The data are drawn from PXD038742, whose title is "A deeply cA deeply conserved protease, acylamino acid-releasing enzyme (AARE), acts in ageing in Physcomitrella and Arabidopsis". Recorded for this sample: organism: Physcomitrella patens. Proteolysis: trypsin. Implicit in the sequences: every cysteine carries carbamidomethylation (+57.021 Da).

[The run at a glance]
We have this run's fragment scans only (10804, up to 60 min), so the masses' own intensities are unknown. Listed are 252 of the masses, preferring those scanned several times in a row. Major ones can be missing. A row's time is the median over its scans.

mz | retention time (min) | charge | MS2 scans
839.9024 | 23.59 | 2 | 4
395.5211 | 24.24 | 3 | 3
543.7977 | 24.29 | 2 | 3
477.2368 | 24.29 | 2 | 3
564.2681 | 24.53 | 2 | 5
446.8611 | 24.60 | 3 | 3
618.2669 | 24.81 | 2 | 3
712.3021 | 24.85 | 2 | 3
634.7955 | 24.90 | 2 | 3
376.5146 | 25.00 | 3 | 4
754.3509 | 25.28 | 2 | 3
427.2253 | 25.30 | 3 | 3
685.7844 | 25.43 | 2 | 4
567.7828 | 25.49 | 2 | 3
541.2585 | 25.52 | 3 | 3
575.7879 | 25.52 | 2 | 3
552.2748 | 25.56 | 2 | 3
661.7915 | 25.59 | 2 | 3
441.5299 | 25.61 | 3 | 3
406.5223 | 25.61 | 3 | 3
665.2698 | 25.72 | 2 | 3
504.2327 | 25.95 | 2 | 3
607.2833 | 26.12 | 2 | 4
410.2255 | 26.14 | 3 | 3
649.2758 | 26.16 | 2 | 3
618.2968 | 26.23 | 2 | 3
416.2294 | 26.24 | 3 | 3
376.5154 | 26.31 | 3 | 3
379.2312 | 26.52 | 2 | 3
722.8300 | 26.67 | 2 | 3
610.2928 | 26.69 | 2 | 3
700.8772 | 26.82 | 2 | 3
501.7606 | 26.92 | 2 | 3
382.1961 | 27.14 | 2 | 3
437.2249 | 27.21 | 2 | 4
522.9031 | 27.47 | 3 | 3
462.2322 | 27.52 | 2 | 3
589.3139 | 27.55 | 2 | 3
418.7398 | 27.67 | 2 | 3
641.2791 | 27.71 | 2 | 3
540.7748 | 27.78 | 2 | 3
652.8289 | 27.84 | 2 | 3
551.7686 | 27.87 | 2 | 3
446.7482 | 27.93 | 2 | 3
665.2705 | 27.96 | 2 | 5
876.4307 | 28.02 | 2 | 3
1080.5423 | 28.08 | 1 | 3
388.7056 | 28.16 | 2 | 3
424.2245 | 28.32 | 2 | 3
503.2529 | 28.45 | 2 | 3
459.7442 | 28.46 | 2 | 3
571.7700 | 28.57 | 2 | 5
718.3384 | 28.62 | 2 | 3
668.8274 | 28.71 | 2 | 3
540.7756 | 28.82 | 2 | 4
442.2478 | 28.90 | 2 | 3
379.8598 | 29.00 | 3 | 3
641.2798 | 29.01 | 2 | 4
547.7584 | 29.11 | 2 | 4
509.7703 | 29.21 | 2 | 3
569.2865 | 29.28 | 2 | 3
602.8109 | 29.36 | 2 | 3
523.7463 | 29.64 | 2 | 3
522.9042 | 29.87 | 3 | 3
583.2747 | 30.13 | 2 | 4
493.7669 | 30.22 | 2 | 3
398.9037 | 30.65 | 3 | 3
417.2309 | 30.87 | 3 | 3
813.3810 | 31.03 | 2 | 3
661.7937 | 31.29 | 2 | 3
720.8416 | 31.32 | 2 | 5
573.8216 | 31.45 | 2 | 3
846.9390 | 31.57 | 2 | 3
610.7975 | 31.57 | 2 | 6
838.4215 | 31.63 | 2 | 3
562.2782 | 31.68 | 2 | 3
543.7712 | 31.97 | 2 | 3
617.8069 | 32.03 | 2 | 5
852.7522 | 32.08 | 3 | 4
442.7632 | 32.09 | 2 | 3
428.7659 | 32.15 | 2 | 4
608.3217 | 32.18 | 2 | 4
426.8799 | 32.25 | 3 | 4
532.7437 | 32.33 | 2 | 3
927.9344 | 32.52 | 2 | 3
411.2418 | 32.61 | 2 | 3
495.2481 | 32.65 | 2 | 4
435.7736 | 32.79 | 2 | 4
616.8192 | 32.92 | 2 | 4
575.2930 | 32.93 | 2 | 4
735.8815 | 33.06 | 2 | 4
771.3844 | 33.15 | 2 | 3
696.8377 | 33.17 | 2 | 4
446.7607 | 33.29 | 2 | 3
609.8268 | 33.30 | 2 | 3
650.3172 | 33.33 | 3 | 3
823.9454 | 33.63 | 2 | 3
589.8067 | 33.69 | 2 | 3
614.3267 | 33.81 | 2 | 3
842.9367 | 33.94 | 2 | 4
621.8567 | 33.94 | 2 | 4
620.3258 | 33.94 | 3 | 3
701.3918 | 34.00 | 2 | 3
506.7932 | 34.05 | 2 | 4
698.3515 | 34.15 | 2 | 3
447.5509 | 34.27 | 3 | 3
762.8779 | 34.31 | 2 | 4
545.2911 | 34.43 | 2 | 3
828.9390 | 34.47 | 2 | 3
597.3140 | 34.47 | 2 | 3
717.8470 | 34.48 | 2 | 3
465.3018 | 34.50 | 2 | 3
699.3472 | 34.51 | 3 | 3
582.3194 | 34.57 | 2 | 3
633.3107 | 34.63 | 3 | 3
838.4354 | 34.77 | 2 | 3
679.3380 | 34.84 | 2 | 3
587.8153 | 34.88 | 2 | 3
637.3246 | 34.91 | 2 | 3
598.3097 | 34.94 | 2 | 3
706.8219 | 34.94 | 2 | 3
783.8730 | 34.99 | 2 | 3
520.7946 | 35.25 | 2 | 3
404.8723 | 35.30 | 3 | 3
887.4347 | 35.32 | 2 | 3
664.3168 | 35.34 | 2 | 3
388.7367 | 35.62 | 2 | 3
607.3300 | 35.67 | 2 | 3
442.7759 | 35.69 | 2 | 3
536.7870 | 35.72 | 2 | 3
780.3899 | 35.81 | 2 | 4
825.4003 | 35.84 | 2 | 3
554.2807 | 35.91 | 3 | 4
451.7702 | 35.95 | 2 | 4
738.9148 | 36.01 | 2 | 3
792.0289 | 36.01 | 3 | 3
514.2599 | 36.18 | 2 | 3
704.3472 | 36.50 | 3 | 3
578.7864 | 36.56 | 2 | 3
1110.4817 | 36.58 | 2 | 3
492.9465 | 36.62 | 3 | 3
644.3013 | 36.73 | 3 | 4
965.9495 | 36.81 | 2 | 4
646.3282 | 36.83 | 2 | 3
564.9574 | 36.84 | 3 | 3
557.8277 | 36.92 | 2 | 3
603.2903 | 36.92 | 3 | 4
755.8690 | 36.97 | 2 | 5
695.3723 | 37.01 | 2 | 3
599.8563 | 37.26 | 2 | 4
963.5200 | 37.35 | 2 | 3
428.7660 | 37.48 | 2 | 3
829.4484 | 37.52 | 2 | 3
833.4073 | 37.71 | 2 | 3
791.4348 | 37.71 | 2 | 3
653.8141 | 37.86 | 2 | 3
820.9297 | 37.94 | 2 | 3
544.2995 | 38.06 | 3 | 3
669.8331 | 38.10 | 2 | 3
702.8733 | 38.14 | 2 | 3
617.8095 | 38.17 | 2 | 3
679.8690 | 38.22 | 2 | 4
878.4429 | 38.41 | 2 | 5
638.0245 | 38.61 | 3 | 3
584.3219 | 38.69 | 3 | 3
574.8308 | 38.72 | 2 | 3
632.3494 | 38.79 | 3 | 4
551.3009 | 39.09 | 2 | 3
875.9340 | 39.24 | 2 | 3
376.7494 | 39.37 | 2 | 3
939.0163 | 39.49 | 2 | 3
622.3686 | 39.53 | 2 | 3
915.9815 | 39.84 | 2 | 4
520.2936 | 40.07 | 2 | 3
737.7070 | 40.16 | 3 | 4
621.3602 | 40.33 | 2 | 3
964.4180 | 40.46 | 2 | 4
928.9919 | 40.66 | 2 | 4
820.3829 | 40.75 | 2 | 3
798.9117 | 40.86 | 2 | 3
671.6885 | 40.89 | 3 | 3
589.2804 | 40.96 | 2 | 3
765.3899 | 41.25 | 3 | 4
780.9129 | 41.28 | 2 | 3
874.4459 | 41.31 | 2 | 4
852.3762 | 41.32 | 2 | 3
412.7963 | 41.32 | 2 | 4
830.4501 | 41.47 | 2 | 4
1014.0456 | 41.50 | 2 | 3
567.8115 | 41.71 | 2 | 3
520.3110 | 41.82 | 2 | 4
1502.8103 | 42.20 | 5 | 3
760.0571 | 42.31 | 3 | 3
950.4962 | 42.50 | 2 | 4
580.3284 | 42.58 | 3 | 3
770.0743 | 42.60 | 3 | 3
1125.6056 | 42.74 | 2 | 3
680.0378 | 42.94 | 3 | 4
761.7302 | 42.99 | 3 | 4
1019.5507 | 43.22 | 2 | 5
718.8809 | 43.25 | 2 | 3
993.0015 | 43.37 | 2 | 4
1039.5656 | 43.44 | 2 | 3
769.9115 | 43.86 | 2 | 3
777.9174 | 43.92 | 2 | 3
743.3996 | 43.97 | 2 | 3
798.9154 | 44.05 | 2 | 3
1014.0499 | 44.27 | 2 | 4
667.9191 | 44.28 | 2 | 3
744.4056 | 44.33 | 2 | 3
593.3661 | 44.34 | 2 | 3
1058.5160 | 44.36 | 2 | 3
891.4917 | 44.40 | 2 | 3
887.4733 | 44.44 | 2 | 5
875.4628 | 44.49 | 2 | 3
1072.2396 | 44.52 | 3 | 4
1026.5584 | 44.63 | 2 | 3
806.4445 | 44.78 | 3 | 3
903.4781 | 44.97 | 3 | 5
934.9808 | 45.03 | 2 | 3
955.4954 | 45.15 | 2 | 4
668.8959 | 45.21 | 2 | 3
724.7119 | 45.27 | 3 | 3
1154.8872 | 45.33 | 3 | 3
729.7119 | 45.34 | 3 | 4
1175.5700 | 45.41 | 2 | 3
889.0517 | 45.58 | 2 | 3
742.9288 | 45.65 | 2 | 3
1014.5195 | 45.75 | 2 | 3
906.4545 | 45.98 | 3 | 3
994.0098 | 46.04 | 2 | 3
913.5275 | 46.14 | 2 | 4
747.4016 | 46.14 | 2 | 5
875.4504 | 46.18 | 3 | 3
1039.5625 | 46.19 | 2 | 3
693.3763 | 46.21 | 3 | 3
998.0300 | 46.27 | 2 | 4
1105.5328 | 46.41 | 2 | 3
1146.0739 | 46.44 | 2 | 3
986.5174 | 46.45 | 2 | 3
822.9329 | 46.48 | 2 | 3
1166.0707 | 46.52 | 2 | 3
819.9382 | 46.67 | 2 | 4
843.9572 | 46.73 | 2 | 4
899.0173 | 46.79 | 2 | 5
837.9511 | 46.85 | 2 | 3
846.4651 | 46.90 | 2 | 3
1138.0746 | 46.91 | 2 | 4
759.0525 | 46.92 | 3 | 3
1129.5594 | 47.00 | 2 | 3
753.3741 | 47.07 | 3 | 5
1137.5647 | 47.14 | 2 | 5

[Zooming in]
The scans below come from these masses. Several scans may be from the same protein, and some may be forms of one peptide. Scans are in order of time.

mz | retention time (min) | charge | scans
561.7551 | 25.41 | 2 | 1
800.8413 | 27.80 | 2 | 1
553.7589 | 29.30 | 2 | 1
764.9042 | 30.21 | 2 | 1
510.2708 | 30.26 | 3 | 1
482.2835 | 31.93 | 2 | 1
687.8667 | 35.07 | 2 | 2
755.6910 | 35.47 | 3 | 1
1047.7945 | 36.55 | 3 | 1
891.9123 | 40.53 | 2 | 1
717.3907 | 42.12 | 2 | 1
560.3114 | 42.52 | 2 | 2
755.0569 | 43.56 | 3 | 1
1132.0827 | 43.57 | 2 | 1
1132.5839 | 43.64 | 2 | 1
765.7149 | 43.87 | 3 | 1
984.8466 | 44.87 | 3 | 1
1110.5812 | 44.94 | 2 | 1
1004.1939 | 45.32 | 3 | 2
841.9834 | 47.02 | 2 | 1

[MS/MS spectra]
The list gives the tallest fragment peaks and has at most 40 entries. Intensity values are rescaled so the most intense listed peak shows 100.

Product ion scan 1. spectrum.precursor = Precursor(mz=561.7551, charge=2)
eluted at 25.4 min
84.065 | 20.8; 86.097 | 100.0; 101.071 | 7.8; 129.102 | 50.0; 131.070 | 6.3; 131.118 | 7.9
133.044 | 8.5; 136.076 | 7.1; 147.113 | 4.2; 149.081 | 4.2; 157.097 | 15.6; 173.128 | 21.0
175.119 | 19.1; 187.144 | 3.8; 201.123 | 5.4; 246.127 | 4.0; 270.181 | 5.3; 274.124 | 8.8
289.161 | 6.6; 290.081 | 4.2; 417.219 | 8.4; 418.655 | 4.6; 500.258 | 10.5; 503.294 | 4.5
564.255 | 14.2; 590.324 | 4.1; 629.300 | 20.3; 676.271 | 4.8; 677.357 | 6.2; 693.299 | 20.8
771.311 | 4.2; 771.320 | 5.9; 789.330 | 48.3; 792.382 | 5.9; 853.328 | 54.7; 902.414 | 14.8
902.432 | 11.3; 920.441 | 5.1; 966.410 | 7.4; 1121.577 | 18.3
Leading candidate: GVICEM[Oxidation]QNR
Assignment confidence: 99%
Also possible: none in contention
Peak annotations: imm(L/I) 86.097, imm(Q) 101.071, a2 129.102, imm(C(cam)) 133.044, b2 157.097, y1 175.119, internal-IC-CO 246.127, b3 270.181, internal-IC 274.124, y2 289.161, internal-CE 290.081, y3 417.219, y6-NH3²⁺ 418.655, y4-CH4SO 500.258, y4 564.255, y5-CH4SO 629.300, y5-NH3 676.271, y5 693.299, y6-CH4SO 789.330, y6 853.328, y7-CH4SO 902.414, y7 966.410

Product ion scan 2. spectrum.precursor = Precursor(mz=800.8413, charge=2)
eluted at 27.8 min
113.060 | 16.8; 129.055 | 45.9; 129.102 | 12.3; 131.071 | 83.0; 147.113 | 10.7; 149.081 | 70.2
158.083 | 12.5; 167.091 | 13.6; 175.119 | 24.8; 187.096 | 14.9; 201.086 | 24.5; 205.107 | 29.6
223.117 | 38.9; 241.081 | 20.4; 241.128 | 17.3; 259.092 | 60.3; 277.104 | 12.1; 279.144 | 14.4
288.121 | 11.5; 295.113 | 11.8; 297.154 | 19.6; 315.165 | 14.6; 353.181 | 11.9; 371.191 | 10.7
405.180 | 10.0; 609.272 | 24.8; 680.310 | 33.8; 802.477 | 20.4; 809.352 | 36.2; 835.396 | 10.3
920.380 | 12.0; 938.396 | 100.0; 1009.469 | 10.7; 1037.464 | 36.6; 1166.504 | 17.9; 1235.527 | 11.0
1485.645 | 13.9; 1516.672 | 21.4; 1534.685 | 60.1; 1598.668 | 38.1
Leading candidate: HNQTGAAEEVESAEE
Assignment confidence: 99%
Also possible: none in contention
Peak annotations: y2-H2O 259.092, y2 277.104, b8²⁺ 405.180, b6 609.272, b7 680.310, b8 809.352, b9-H2O 920.380, b9 938.396, a10 1009.469, b10 1037.464, b11 1166.504, b12-H2O 1235.527

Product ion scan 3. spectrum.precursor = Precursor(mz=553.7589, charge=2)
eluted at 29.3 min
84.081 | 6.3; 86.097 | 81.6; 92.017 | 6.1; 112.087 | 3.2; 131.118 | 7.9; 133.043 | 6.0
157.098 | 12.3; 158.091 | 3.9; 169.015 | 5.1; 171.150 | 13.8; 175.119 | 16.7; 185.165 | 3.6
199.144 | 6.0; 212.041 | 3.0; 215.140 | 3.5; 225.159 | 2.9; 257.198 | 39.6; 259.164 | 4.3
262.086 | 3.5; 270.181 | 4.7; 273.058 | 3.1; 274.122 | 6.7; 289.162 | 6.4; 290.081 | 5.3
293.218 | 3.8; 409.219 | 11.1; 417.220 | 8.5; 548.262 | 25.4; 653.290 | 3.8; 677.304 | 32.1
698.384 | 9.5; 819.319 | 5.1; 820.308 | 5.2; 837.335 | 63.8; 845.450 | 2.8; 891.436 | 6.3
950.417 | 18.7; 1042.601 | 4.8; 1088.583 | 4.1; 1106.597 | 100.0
Compared with scan 1, this peptide measures about 15.99 Da lighter. Recurring here: that scan's b2, b3, y1, y2 and y3. Shifted by that mass: that scan's y4 to 548.262, y5 to 677.304, y6 to 837.335, y7 to 950.417.
Leading candidate: GVICEMQNR
Assignment confidence: 99%
Also possible: none in contention
Peak annotations: imm(L/I) 86.097, imm(R-NH3) 112.087, imm(C(cam)) 133.043, b2 157.098, y1-NH3 158.091, y1 175.119, internal-CE-CO 262.086, b3 270.181, internal-IC 274.122, y2 289.162, internal-CE 290.081, y3 417.220, y4 548.262, y5 677.304, y6-H2O 819.319, y6-NH3 820.308, y6 837.335, y7 950.417

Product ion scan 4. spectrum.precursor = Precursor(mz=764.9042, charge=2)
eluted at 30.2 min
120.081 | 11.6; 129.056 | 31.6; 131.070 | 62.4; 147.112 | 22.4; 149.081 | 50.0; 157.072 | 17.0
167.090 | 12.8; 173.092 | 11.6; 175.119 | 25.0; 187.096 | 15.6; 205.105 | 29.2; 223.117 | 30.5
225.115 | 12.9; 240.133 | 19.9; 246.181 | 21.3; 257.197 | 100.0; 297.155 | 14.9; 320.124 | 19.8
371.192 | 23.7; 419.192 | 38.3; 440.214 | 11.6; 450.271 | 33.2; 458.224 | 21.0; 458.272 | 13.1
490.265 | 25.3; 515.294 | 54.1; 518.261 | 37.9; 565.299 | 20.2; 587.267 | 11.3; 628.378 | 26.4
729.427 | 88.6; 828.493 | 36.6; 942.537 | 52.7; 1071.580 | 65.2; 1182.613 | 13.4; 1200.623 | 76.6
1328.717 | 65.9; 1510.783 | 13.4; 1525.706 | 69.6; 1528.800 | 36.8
Leading candidate: AEKEENVTLGPSVR
Assignment confidence: 99%
Also possible: none in contention
Peak annotations: a2 173.092, y1 175.119, b4-H2O 440.214, b4 458.224, y4 458.272, y5 515.294, b5 587.267, y6 628.378, y7 729.427, y8 828.493, y9 942.537, y10 1071.580, y11-H2O 1182.613, y11 1200.623, y12 1328.717, parent 1528.800

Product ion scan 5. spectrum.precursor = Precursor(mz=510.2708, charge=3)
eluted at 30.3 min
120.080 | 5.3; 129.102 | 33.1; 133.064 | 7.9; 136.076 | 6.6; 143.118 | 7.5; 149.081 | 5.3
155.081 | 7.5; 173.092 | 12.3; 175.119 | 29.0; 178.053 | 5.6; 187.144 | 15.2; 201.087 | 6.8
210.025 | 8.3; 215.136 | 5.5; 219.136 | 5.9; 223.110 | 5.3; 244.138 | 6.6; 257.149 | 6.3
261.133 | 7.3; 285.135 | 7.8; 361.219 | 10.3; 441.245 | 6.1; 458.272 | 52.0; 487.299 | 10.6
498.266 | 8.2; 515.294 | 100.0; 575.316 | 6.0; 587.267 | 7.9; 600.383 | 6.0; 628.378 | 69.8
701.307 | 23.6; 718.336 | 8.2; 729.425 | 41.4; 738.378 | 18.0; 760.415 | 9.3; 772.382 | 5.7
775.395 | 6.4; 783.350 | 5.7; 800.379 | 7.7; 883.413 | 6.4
Same neutral mass as scan 4, at another charge and at about the same time. The peaks in common include scan 4's b5, y1, y4, y5, y6 and y7.
Leading candidate: AEKEENVTLGPSVR
Assignment confidence: 99%
Also possible: none in contention
Peak annotations: internal-GP 155.081, a2 173.092, y1 175.119, b2 201.087, b5-H2O²⁺ 285.135, y3 361.219, y4-NH3 441.245, y4 458.272, y5-NH3 498.266, y5 515.294, b5 587.267, y6 628.378, b6 701.307, y7 729.425, a7 772.382, b7-NH3 783.350, b7 800.379, b8-H2O 883.413

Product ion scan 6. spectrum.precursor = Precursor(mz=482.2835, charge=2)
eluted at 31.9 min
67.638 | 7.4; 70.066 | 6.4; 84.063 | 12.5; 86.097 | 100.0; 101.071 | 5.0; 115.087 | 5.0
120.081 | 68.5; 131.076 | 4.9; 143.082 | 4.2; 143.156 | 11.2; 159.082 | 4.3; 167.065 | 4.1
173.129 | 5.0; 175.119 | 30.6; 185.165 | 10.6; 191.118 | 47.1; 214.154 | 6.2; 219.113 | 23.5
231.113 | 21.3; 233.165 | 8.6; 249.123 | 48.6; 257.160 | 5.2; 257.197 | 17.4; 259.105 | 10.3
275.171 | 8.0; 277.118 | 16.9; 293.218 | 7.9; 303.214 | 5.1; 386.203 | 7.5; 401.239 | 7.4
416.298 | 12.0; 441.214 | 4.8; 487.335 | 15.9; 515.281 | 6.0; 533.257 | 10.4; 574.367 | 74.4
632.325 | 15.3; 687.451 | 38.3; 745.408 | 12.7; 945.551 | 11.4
Leading candidate: EFISALKR
Assignment confidence: 99%
Also possible: none in contention
Peak annotations: imm(L/I) 86.097, imm(F) 120.081, y1 175.119, a2 249.123, b2-H2O 259.105, b2 277.118, y2 303.214, y3 416.298, y4 487.335, y5 574.367, y6 687.451

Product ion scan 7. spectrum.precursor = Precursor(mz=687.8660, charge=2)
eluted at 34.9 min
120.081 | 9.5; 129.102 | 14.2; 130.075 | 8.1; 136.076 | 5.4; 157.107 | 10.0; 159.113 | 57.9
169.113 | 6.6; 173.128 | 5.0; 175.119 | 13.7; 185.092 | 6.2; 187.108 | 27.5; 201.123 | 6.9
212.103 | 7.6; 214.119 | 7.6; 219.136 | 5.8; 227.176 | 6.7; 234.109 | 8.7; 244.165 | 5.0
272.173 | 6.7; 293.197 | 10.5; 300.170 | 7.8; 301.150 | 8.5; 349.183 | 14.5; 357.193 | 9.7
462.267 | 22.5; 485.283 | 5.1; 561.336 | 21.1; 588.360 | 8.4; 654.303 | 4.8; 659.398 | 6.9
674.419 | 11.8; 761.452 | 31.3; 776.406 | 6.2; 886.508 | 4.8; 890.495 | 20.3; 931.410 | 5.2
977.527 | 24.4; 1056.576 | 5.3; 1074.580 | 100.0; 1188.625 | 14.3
Leading candidate: SVNPSESLVLSSR
Assignment confidence: 99%
Also possible: none in contention
Peak annotations: a2 159.113, internal-SL-CO 173.128, y1 175.119, internal-PS 185.092, b2 187.108, internal-SL 201.123, internal-NP 212.103, internal-VN 214.119, b3 301.150, y3 349.183, y4 462.267, y5 561.336, y6 674.419, y7 761.452, y8 890.495, y9 977.527, y10-H2O 1056.576, y10 1074.580, y11 1188.625

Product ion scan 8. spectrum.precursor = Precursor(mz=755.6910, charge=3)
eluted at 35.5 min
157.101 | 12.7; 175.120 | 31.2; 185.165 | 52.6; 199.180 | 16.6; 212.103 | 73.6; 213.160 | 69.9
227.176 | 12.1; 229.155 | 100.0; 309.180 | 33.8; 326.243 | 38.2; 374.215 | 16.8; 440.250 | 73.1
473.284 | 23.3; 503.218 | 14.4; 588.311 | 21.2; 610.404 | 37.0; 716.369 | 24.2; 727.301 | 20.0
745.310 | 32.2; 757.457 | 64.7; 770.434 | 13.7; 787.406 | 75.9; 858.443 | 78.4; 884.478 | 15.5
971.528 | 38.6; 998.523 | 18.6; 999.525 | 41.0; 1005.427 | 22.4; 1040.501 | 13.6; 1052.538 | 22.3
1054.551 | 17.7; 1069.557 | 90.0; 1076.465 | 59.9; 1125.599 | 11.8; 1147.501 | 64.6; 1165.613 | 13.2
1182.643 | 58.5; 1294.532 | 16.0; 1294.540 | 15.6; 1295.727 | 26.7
Leading candidate: ADRDEASPYAAM[Oxidation]LAAQDVAQR
Assignment confidence: 99%
Also possible: none in contention
Peak annotations: y1 175.120, y3 374.215, y4 473.284, b9²⁺ 503.218, y5 588.311, y6 716.369, b7-H2O 727.301, b7 745.310, y7 787.406, y8 858.443, y9 971.528, b9 1005.427, b10 1076.465, y11-CH4SO 1125.599, b11 1147.501, b12 1294.540
Probable second peptide in the scan: LVIIANNCPPLRK [z=2] - b2 213.160, b3 326.243, y5 610.404, y6 770.434, y7 884.478, y8 998.523, y9 1069.557, y10 1182.643, y11 1295.727

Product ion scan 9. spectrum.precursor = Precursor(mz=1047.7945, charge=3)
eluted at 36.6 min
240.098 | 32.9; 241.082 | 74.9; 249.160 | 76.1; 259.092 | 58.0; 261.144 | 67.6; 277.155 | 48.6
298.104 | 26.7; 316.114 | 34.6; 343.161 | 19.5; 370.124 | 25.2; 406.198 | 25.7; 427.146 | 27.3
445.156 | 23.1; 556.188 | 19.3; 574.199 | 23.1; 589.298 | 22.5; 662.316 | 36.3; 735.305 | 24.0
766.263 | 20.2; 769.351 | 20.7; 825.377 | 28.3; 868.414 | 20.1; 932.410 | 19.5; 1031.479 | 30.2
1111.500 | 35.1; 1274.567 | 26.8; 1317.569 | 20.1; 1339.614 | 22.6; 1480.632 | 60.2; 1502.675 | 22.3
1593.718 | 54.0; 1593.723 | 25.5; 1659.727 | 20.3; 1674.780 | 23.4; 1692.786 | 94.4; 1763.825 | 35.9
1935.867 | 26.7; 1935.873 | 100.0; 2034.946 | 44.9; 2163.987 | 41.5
Leading candidate: YLEQQYGTSGSHEIVAGDVEGEEEEGSIE
Assignment confidence: 90%
Also possible: none in contention
Peak annotations: internal-EE-H2O 241.082, a2 249.160, internal-EE 259.092, y2 261.144, b2 277.155, internal-EGE-H2O 298.104, internal-EGE 316.114, internal-VAGD 343.161, b3 406.198, internal-EGEE 445.156, b5 662.316, b6 825.377, b13 1480.632, b14 1593.718, b15-H2O 1674.780, b15 1692.786, b16 1763.825, b18 1935.873, b19 2034.946, b20 2163.987

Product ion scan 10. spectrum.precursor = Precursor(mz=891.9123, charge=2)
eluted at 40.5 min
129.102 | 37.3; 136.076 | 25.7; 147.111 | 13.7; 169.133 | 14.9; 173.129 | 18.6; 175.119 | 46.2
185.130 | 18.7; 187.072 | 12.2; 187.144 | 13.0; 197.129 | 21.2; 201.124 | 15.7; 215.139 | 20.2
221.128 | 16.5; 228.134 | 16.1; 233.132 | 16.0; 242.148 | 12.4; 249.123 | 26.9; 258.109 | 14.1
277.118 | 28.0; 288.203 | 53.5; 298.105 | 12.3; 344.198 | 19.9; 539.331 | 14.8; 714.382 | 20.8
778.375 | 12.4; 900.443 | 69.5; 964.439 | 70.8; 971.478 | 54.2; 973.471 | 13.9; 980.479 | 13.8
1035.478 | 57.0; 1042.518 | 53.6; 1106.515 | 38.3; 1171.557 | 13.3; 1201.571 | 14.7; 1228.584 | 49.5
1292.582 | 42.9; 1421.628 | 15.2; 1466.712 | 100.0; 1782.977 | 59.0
Leading candidate: LTFEGEAAGEVEM[Oxidation]DLR
Assignment confidence: 99%
Also possible: none in contention
Peak annotations: y1 175.119, a2 187.144, b2-H2O 197.129, b2 215.139, internal-GEA 258.109, y2 288.203, b3-H2O 344.198, y6-CH4SO 714.382, y6 778.375, y8-CH4SO 900.443, y8 964.439, y9-CH4SO 971.478, y9 1035.478, y10-CH4SO 1042.518, y10 1106.515, y11-CH4SO 1171.557, y12-CH4SO 1228.584, y12 1292.582, y13 1421.628

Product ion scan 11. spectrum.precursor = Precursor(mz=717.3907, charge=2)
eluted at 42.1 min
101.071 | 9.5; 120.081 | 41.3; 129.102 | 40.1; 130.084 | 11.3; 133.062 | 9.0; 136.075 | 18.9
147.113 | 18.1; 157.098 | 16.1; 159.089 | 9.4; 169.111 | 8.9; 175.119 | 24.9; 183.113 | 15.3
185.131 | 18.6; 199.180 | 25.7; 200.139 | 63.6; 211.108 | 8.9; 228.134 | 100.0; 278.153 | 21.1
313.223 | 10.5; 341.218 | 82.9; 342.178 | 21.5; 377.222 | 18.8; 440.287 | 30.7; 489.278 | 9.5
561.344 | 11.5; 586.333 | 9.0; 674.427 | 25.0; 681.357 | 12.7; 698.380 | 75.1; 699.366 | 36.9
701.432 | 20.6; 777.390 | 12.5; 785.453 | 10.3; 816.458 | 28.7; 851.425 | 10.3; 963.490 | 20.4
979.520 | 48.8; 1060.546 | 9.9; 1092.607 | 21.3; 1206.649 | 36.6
Leading candidate: NLNLYDVLRADK
Assignment confidence: 99%
Also possible: none in contention
Peak annotations: y1-H2O 129.102, y1-NH3 130.084, imm(Y) 136.075, y1 147.113, a2 200.139, b2-NH3 211.108, b2 228.134, internal-LNL 341.218, b3 342.178, y4 489.278, y6 701.432, y7 816.458, y8 979.520, y9 1092.607, y10 1206.649

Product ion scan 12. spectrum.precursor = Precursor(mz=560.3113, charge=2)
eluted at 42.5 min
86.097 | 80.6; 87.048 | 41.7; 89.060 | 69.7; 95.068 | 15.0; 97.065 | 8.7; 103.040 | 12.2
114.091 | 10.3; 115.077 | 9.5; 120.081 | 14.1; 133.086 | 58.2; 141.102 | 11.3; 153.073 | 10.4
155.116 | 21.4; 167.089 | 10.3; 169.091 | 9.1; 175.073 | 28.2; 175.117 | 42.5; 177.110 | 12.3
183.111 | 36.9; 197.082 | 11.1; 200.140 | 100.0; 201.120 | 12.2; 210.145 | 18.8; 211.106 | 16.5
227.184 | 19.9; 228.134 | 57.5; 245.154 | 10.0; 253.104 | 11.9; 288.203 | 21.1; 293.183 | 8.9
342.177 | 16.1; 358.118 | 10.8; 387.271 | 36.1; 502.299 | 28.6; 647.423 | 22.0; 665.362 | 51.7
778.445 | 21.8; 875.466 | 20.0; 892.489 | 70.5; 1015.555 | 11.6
Relative to scan 11, this peptide measures about 314.16 Da lighter. The peaks in common include scan 11's b2 and b3. Moved by the same mass: scan 11's y4 to 175.117 (y1 here), y6 to 387.271 (y3 here), y7 to 502.299 (y4 here), y8 to 665.362 (y5 here), y9 to 778.445 (y6 here).
Leading candidate: NLNLYDVLR
Assignment confidence: 99%
Also possible: none in contention
Peak annotations: imm(L/I) 86.097, y1 175.117, a2 200.140, b2-NH3 211.106, b2 228.134, y2 288.203, b3 342.177, y3 387.271, y4 502.299, y5 665.362, y6 778.445, y7-NH3 875.466, y7 892.489

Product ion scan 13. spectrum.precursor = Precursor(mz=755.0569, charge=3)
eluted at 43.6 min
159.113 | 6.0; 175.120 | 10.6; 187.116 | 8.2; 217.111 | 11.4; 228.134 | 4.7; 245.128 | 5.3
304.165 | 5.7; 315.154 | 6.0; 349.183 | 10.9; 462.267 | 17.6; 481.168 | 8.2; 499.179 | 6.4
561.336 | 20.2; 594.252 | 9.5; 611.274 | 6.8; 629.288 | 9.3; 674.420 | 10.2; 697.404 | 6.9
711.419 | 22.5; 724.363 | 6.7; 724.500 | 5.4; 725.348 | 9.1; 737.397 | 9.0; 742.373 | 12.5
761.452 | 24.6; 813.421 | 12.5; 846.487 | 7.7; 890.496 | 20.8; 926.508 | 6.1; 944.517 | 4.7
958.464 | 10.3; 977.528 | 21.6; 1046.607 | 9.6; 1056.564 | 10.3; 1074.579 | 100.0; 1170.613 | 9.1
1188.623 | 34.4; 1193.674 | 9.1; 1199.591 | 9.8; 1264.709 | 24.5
Compared with scan 7, the neutral mass is about 888.43 Da heavier. The peaks in common include scan 7's y4, y5, y6, y7, y8, y9, y10 and y11.
Leading candidate: QGENSLLFSVNPSESLVLSSR
Assignment confidence: 99%
Also possible: none in contention
Peak annotations: y1 175.120, y3 349.183, y4 462.267, b5-NH3 499.179, y5 561.336, b6-H2O 611.274, b6 629.288, y6 674.420, b7-H2O 724.363, b7-NH3 725.348, b7 742.373, y7 761.452, y8 890.496, b9-H2O 958.464, y9 977.528, y10-H2O 1056.564, y10 1074.579, y11-H2O 1170.613, y11 1188.623

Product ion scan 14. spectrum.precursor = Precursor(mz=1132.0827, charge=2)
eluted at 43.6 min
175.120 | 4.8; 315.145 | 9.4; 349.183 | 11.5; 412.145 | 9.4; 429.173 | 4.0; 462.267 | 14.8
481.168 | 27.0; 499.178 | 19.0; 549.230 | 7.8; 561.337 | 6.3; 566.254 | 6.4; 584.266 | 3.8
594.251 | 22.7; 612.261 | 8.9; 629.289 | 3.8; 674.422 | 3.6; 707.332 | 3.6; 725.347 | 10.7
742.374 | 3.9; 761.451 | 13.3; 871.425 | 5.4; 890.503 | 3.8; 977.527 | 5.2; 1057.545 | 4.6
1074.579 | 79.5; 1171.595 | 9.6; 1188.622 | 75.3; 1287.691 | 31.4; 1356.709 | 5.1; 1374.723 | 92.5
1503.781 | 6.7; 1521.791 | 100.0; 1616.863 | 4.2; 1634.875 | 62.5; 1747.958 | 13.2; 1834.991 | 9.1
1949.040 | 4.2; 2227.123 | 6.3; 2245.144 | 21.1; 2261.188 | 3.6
The same neutral mass as scan 13, at another charge and at about the same time. Recurring here: scan 13's y4, y5, y6, y7, y8, y9, y10 and y11.
Leading candidate: QGENSLLFSVNPSESLVLSSR
Assignment confidence: 99%
Also possible: none in contention
Peak annotations: y1 175.120, y3 349.183, b4-NH3 412.145, b4 429.173, y4 462.267, b5-NH3 499.178, y5 561.337, b6-NH3 612.261, b6 629.289, y6 674.422, b7-NH3 725.347, b7 742.374, y7 761.451, b8-H2O 871.425, y8 890.503, y9 977.527, y10 1074.579, y11 1188.622, y12 1287.691, y13-H2O 1356.709, y13 1374.723, y14-H2O 1503.781, y14 1521.791, y15-H2O 1616.863, y15 1634.875, y16 1747.958, y17 1834.991, y18 1949.040

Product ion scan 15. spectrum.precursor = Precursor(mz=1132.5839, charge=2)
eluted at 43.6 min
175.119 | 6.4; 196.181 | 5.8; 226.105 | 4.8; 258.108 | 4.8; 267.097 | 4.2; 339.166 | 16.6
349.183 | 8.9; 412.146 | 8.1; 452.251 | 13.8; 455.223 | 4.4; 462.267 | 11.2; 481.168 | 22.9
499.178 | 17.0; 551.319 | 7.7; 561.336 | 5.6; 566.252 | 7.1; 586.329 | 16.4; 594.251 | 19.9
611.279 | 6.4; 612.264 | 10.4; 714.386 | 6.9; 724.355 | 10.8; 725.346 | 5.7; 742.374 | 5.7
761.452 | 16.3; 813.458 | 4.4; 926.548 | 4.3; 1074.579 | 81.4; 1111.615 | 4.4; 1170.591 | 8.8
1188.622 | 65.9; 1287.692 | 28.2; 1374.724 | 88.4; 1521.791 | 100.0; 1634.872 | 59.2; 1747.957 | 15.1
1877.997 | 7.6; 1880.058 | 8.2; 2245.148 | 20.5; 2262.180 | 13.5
Leading candidate: QGENSLLFSVNPSESLVLSSR picked at isotope +1
Assignment confidence: 99%
Also possible: none in contention
Peak annotations: y1 175.119, y3 349.183, b4-NH3 412.146, y4 462.267, b5-NH3 499.178, y5 561.336, b6-H2O 611.279, b6-NH3 612.264, b7-NH3 725.346, b7 742.374, y7 761.452, y10 1074.579, y11 1188.622, y12 1287.692, y13 1374.724, y14 1521.791, y15 1634.872, y16 1747.957

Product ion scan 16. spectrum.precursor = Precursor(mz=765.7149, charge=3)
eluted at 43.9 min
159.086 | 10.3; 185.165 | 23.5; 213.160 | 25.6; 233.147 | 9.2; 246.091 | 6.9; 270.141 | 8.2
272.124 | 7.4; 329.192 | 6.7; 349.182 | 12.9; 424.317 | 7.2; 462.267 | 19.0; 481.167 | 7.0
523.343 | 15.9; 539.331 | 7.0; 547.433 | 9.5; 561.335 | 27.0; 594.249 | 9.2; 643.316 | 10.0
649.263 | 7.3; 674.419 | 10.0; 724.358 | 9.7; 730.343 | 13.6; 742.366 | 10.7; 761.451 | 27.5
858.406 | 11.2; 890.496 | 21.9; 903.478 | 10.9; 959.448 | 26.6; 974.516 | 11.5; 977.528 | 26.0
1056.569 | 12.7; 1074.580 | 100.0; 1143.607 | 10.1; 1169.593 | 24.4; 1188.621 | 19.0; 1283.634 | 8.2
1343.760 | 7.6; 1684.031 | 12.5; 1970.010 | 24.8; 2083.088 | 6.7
Leading candidate: QGENSLLFSMNPSESLVLSSR
Assignment confidence: 99%
Also possible: none in contention
Peak annotations: internal-LV-CO 185.165, internal-LV 213.160, internal-MN 246.091, y3 349.182, y4 462.267, y5 561.335, y6 674.419, b7-H2O 724.358, b7 742.366, y7 761.451, y8 890.496, b9-NH3 959.448, y9 977.528, y10-H2O 1056.569, y10 1074.580, y11 1188.621
Probable second peptide in the scan: AAEM[Oxidation]ASEAATQAGTVLALANPLTQSGGAEGPR [z=4] - b3 272.124, y3 329.192, y7 643.316, y8 730.343, y9 858.406, y12 1169.593, y13 1283.634

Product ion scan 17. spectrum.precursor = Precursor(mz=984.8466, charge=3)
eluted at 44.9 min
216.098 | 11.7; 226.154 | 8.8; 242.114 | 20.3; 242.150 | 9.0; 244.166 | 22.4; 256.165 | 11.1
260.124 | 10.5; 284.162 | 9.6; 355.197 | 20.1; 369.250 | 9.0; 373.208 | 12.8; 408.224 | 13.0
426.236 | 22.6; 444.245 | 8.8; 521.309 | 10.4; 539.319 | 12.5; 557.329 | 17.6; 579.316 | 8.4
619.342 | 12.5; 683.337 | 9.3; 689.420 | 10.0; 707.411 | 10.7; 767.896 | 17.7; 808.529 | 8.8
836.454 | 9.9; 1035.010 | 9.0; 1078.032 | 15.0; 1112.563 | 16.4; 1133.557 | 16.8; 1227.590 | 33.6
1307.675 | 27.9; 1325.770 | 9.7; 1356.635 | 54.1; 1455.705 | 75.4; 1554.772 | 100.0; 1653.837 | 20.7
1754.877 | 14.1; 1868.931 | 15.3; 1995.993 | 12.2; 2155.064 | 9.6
Leading candidate: LAISTALQSAGANTVVVEDFEEKFSTPK
Assignment confidence: 99%
Also possible: none in contention
Peak annotations: internal-QS 216.098, y2-H2O 226.154, internal-STA-H2O 242.114, internal-LQ 242.150, y2 244.166, internal-STA 260.124, internal-AIST 373.208, b6-H2O 539.319, b6 557.329, y5 579.316, y6 707.411, y7 836.454, y20²⁺ 1078.032, y9 1112.563, y21-NH3²⁺ 1133.557, y10 1227.590, y11 1356.635, y12 1455.705, y13 1554.772, y14 1653.837, y15 1754.877, y16 1868.931, y20 2155.064

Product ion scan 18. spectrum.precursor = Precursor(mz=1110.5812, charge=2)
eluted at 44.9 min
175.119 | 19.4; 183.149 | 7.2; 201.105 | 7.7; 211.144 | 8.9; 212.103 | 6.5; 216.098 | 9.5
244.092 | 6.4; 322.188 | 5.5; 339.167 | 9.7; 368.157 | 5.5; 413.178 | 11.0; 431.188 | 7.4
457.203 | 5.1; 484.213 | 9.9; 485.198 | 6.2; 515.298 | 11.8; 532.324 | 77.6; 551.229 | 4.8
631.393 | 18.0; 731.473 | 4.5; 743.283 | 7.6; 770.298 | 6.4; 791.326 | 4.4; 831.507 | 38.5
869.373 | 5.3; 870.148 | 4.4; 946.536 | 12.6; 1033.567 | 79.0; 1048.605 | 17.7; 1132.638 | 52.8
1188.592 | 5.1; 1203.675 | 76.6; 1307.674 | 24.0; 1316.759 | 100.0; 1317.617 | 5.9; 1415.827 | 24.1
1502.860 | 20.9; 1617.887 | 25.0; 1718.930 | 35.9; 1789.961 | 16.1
Leading candidate: ASGNTATDSVLAVSDTVVPLFR
Assignment confidence: 99%
Also possible: none in contention
Peak annotations: y1 175.119, internal-PL-CO 183.149, internal-PL 211.144, b3 216.098, y2 322.188, b5-H2O 413.178, b5 431.188, b6-H2O 484.213, b6-NH3 485.198, y4-NH3 515.298, y4 532.324, y5 631.393, y7 831.507, y8 946.536, y9 1033.567, y10 1132.638, y11 1203.675, y12 1316.759, y13 1415.827, y14 1502.860, y15 1617.887, y16 1718.930, y17 1789.961

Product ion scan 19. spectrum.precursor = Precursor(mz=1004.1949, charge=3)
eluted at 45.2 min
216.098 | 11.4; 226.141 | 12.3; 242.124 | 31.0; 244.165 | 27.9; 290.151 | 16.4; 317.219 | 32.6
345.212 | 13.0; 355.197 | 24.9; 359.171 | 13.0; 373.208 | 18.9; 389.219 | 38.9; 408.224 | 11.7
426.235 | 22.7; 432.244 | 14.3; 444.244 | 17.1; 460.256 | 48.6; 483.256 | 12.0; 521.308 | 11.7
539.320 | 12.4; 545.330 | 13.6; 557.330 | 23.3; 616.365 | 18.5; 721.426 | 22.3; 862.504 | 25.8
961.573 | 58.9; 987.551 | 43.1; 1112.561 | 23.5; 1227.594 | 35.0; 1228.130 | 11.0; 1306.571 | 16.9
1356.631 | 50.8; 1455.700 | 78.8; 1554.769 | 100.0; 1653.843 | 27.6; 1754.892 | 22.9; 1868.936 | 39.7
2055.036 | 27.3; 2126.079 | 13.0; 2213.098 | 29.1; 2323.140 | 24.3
Leading candidate: LAISTALQSASVNTVVVEDFEDKFTTPK
Assignment confidence: 99%
Also possible: none in contention
Peak annotations: internal-QS 216.098, y2 244.165, y3 345.212, internal-AIST 373.208, y8²⁺ 483.256, b6-H2O 539.320, b6 557.330, y6 721.426, y9 1112.561, y10 1227.594, y11 1356.631, y12 1455.700, y13 1554.769, y14 1653.843, y15 1754.892, y16 1868.936, y18 2055.036, y19 2126.079, y20 2213.098, y21-H2O 2323.140

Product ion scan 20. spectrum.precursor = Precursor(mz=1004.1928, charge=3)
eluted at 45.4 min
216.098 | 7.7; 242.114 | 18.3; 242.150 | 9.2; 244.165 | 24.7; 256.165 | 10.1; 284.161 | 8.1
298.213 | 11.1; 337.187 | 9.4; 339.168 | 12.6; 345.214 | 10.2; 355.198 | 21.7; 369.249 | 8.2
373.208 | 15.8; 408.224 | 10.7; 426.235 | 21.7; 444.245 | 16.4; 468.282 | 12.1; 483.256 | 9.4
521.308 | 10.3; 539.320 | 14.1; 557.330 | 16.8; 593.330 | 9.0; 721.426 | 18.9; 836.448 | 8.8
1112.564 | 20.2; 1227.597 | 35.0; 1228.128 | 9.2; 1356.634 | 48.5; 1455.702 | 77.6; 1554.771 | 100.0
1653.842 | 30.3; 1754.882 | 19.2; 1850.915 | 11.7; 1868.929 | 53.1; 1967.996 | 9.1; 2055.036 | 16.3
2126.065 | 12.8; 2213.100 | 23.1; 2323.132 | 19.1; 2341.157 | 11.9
The same precursor as scan 19 and at about the same time. Shared peaks include that scan's y12, y13, y14, y15, y16, y18, y19 and y20.
Leading candidate: LAISTALQSASVNTVVVEDFEDKFTTPK
Assignment confidence: 99%
Also possible: none in contention
Peak annotations: internal-QS 216.098, internal-LQ 242.150, y2 244.165, b3 298.213, y3 345.214, internal-AIST 373.208, b5-H2O 468.282, y8²⁺ 483.256, b6-H2O 539.320, b6 557.330, y5 593.330, y6 721.426, y7 836.448, y9 1112.564, y10 1227.597, y11 1356.634, y12 1455.702, y13 1554.771, y14 1653.842, y15 1754.882, y16-H2O 1850.915, y16 1868.929, y17 1967.996, y18 2055.036, y19 2126.065, y20 2213.100, y21-H2O 2323.132, y21 2341.157

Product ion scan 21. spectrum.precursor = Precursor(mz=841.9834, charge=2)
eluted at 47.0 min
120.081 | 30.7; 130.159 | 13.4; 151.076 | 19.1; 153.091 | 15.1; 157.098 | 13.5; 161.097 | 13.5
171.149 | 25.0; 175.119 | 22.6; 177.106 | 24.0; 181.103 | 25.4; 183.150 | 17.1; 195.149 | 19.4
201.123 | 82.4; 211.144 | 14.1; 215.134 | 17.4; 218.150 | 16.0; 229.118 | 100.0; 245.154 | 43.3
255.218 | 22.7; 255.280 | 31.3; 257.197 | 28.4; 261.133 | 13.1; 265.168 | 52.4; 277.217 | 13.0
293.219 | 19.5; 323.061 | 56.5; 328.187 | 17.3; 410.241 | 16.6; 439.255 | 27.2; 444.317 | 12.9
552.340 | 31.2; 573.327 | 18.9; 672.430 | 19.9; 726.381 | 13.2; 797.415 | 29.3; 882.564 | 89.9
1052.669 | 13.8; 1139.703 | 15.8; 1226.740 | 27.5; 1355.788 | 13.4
Leading candidate: DLVESSGLPILDILAK
Assignment confidence: 99%
Also possible: none in contention
Peak annotations: a2 201.123, y2 218.150, b2 229.118, b3 328.187, internal-PILD 439.255, y4 444.317, internal-PILDI 552.340, y6 672.430, y8 882.564, y10 1052.669, y11 1139.703, y12 1226.740, y13 1355.788

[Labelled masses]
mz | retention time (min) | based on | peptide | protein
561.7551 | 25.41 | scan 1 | GVICEM[Oxidation]QNR | Large ribosomal subunit protein uL4c (A0A2K1K8A5)
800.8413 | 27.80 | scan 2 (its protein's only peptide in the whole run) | HNQTGAAEEVESAEE | 60S ribosomal protein L29 (A0A2K1JGS4) (rests on one peptide)
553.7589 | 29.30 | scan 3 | GVICEMQNR | Large ribosomal subunit protein uL4c (A0A2K1K8A5)
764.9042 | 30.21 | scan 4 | AEKEENVTLGPSVR | 40S ribosomal protein S14 (A9TNC8)
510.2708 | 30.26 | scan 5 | AEKEENVTLGPSVR | 40S ribosomal protein S14 (A9TNC8)
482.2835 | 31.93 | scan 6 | EFISALKR | Large ribosomal subunit protein uL4c (A0A2K1K8A5)
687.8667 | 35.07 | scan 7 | SVNPSESLVLSSR | Large ribosomal subunit protein uL4c (A0A2K1K8A5)
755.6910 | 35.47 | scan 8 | ADRDEASPYAAM[Oxidation]LAAQDVAQR | 40S ribosomal protein S14 (A9TNC8)
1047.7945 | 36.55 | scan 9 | YLEQQYGTSGSHEIVAGDVEGEEEEGSIE | a variant or close relative of Large ribosomal subunit protein uL4c (A0A2K1K8A5)
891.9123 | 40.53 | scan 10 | LTFEGEAAGEVEM[Oxidation]DLR | Large ribosomal subunit protein uL4c (A0A2K1K8A5)
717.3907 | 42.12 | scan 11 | NLNLYDVLRADK | Large ribosomal subunit protein uL4c (A0A2K1K8A5)
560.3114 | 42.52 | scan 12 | NLNLYDVLR | Large ribosomal subunit protein uL4c (A0A2K1K8A5)
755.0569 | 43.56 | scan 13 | QGENSLLFSVNPSESLVLSSR | Large ribosomal subunit protein uL4c (A0A2K1K8A5)
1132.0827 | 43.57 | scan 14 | QGENSLLFSVNPSESLVLSSR | Large ribosomal subunit protein uL4c (A0A2K1K8A5)
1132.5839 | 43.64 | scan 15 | QGENSLLFSVNPSESLVLSSR picked at isotope +1 | Large ribosomal subunit protein uL4c (A0A2K1K8A5)
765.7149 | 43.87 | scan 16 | QGENSLLFSMNPSESLVLSSR | a variant or close relative of Large ribosomal subunit protein uL4c (A0A2K1K8A5)
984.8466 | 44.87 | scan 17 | LAISTALQSAGANTVVVEDFEEKFSTPK | a variant or close relative of Large ribosomal subunit protein uL4c (A0A2K1K8A5)
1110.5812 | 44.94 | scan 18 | ASGNTATDSVLAVSDTVVPLFR | RNA helicase (A0A2K1JZV7)
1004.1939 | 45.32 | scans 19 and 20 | LAISTALQSASVNTVVVEDFEDKFTTPK | Large ribosomal subunit protein uL4c (A0A2K1K8A5)
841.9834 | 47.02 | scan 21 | DLVESSGLPILDILAK | RNA helicase (A0A2K1JZV7)

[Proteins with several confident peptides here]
- Scans 1, 3, 6, 7, 9, 10, 11, 12, 13, 14, 15, 16, 17, 19 and 20: 11 peptides of Large ribosomal subunit protein uL4c (LOC112285614, A0A2K1K8A5, Physcomitrium patens) or of its close relatives.
- Scans 4, 5 and 8: 2 peptides of 40S ribosomal protein S14 (LOC112292145, A9TNC8, Physcomitrium patens). These scans cover residues 9-22 and 64-84 of its 151 residues.
- Scans 18 and 21: 2 peptides of RNA helicase (LOC112287472, A0A2K1JZV7, Physcomitrium patens). These scans cover residues 503-524 and 529-544 of its 695 residues.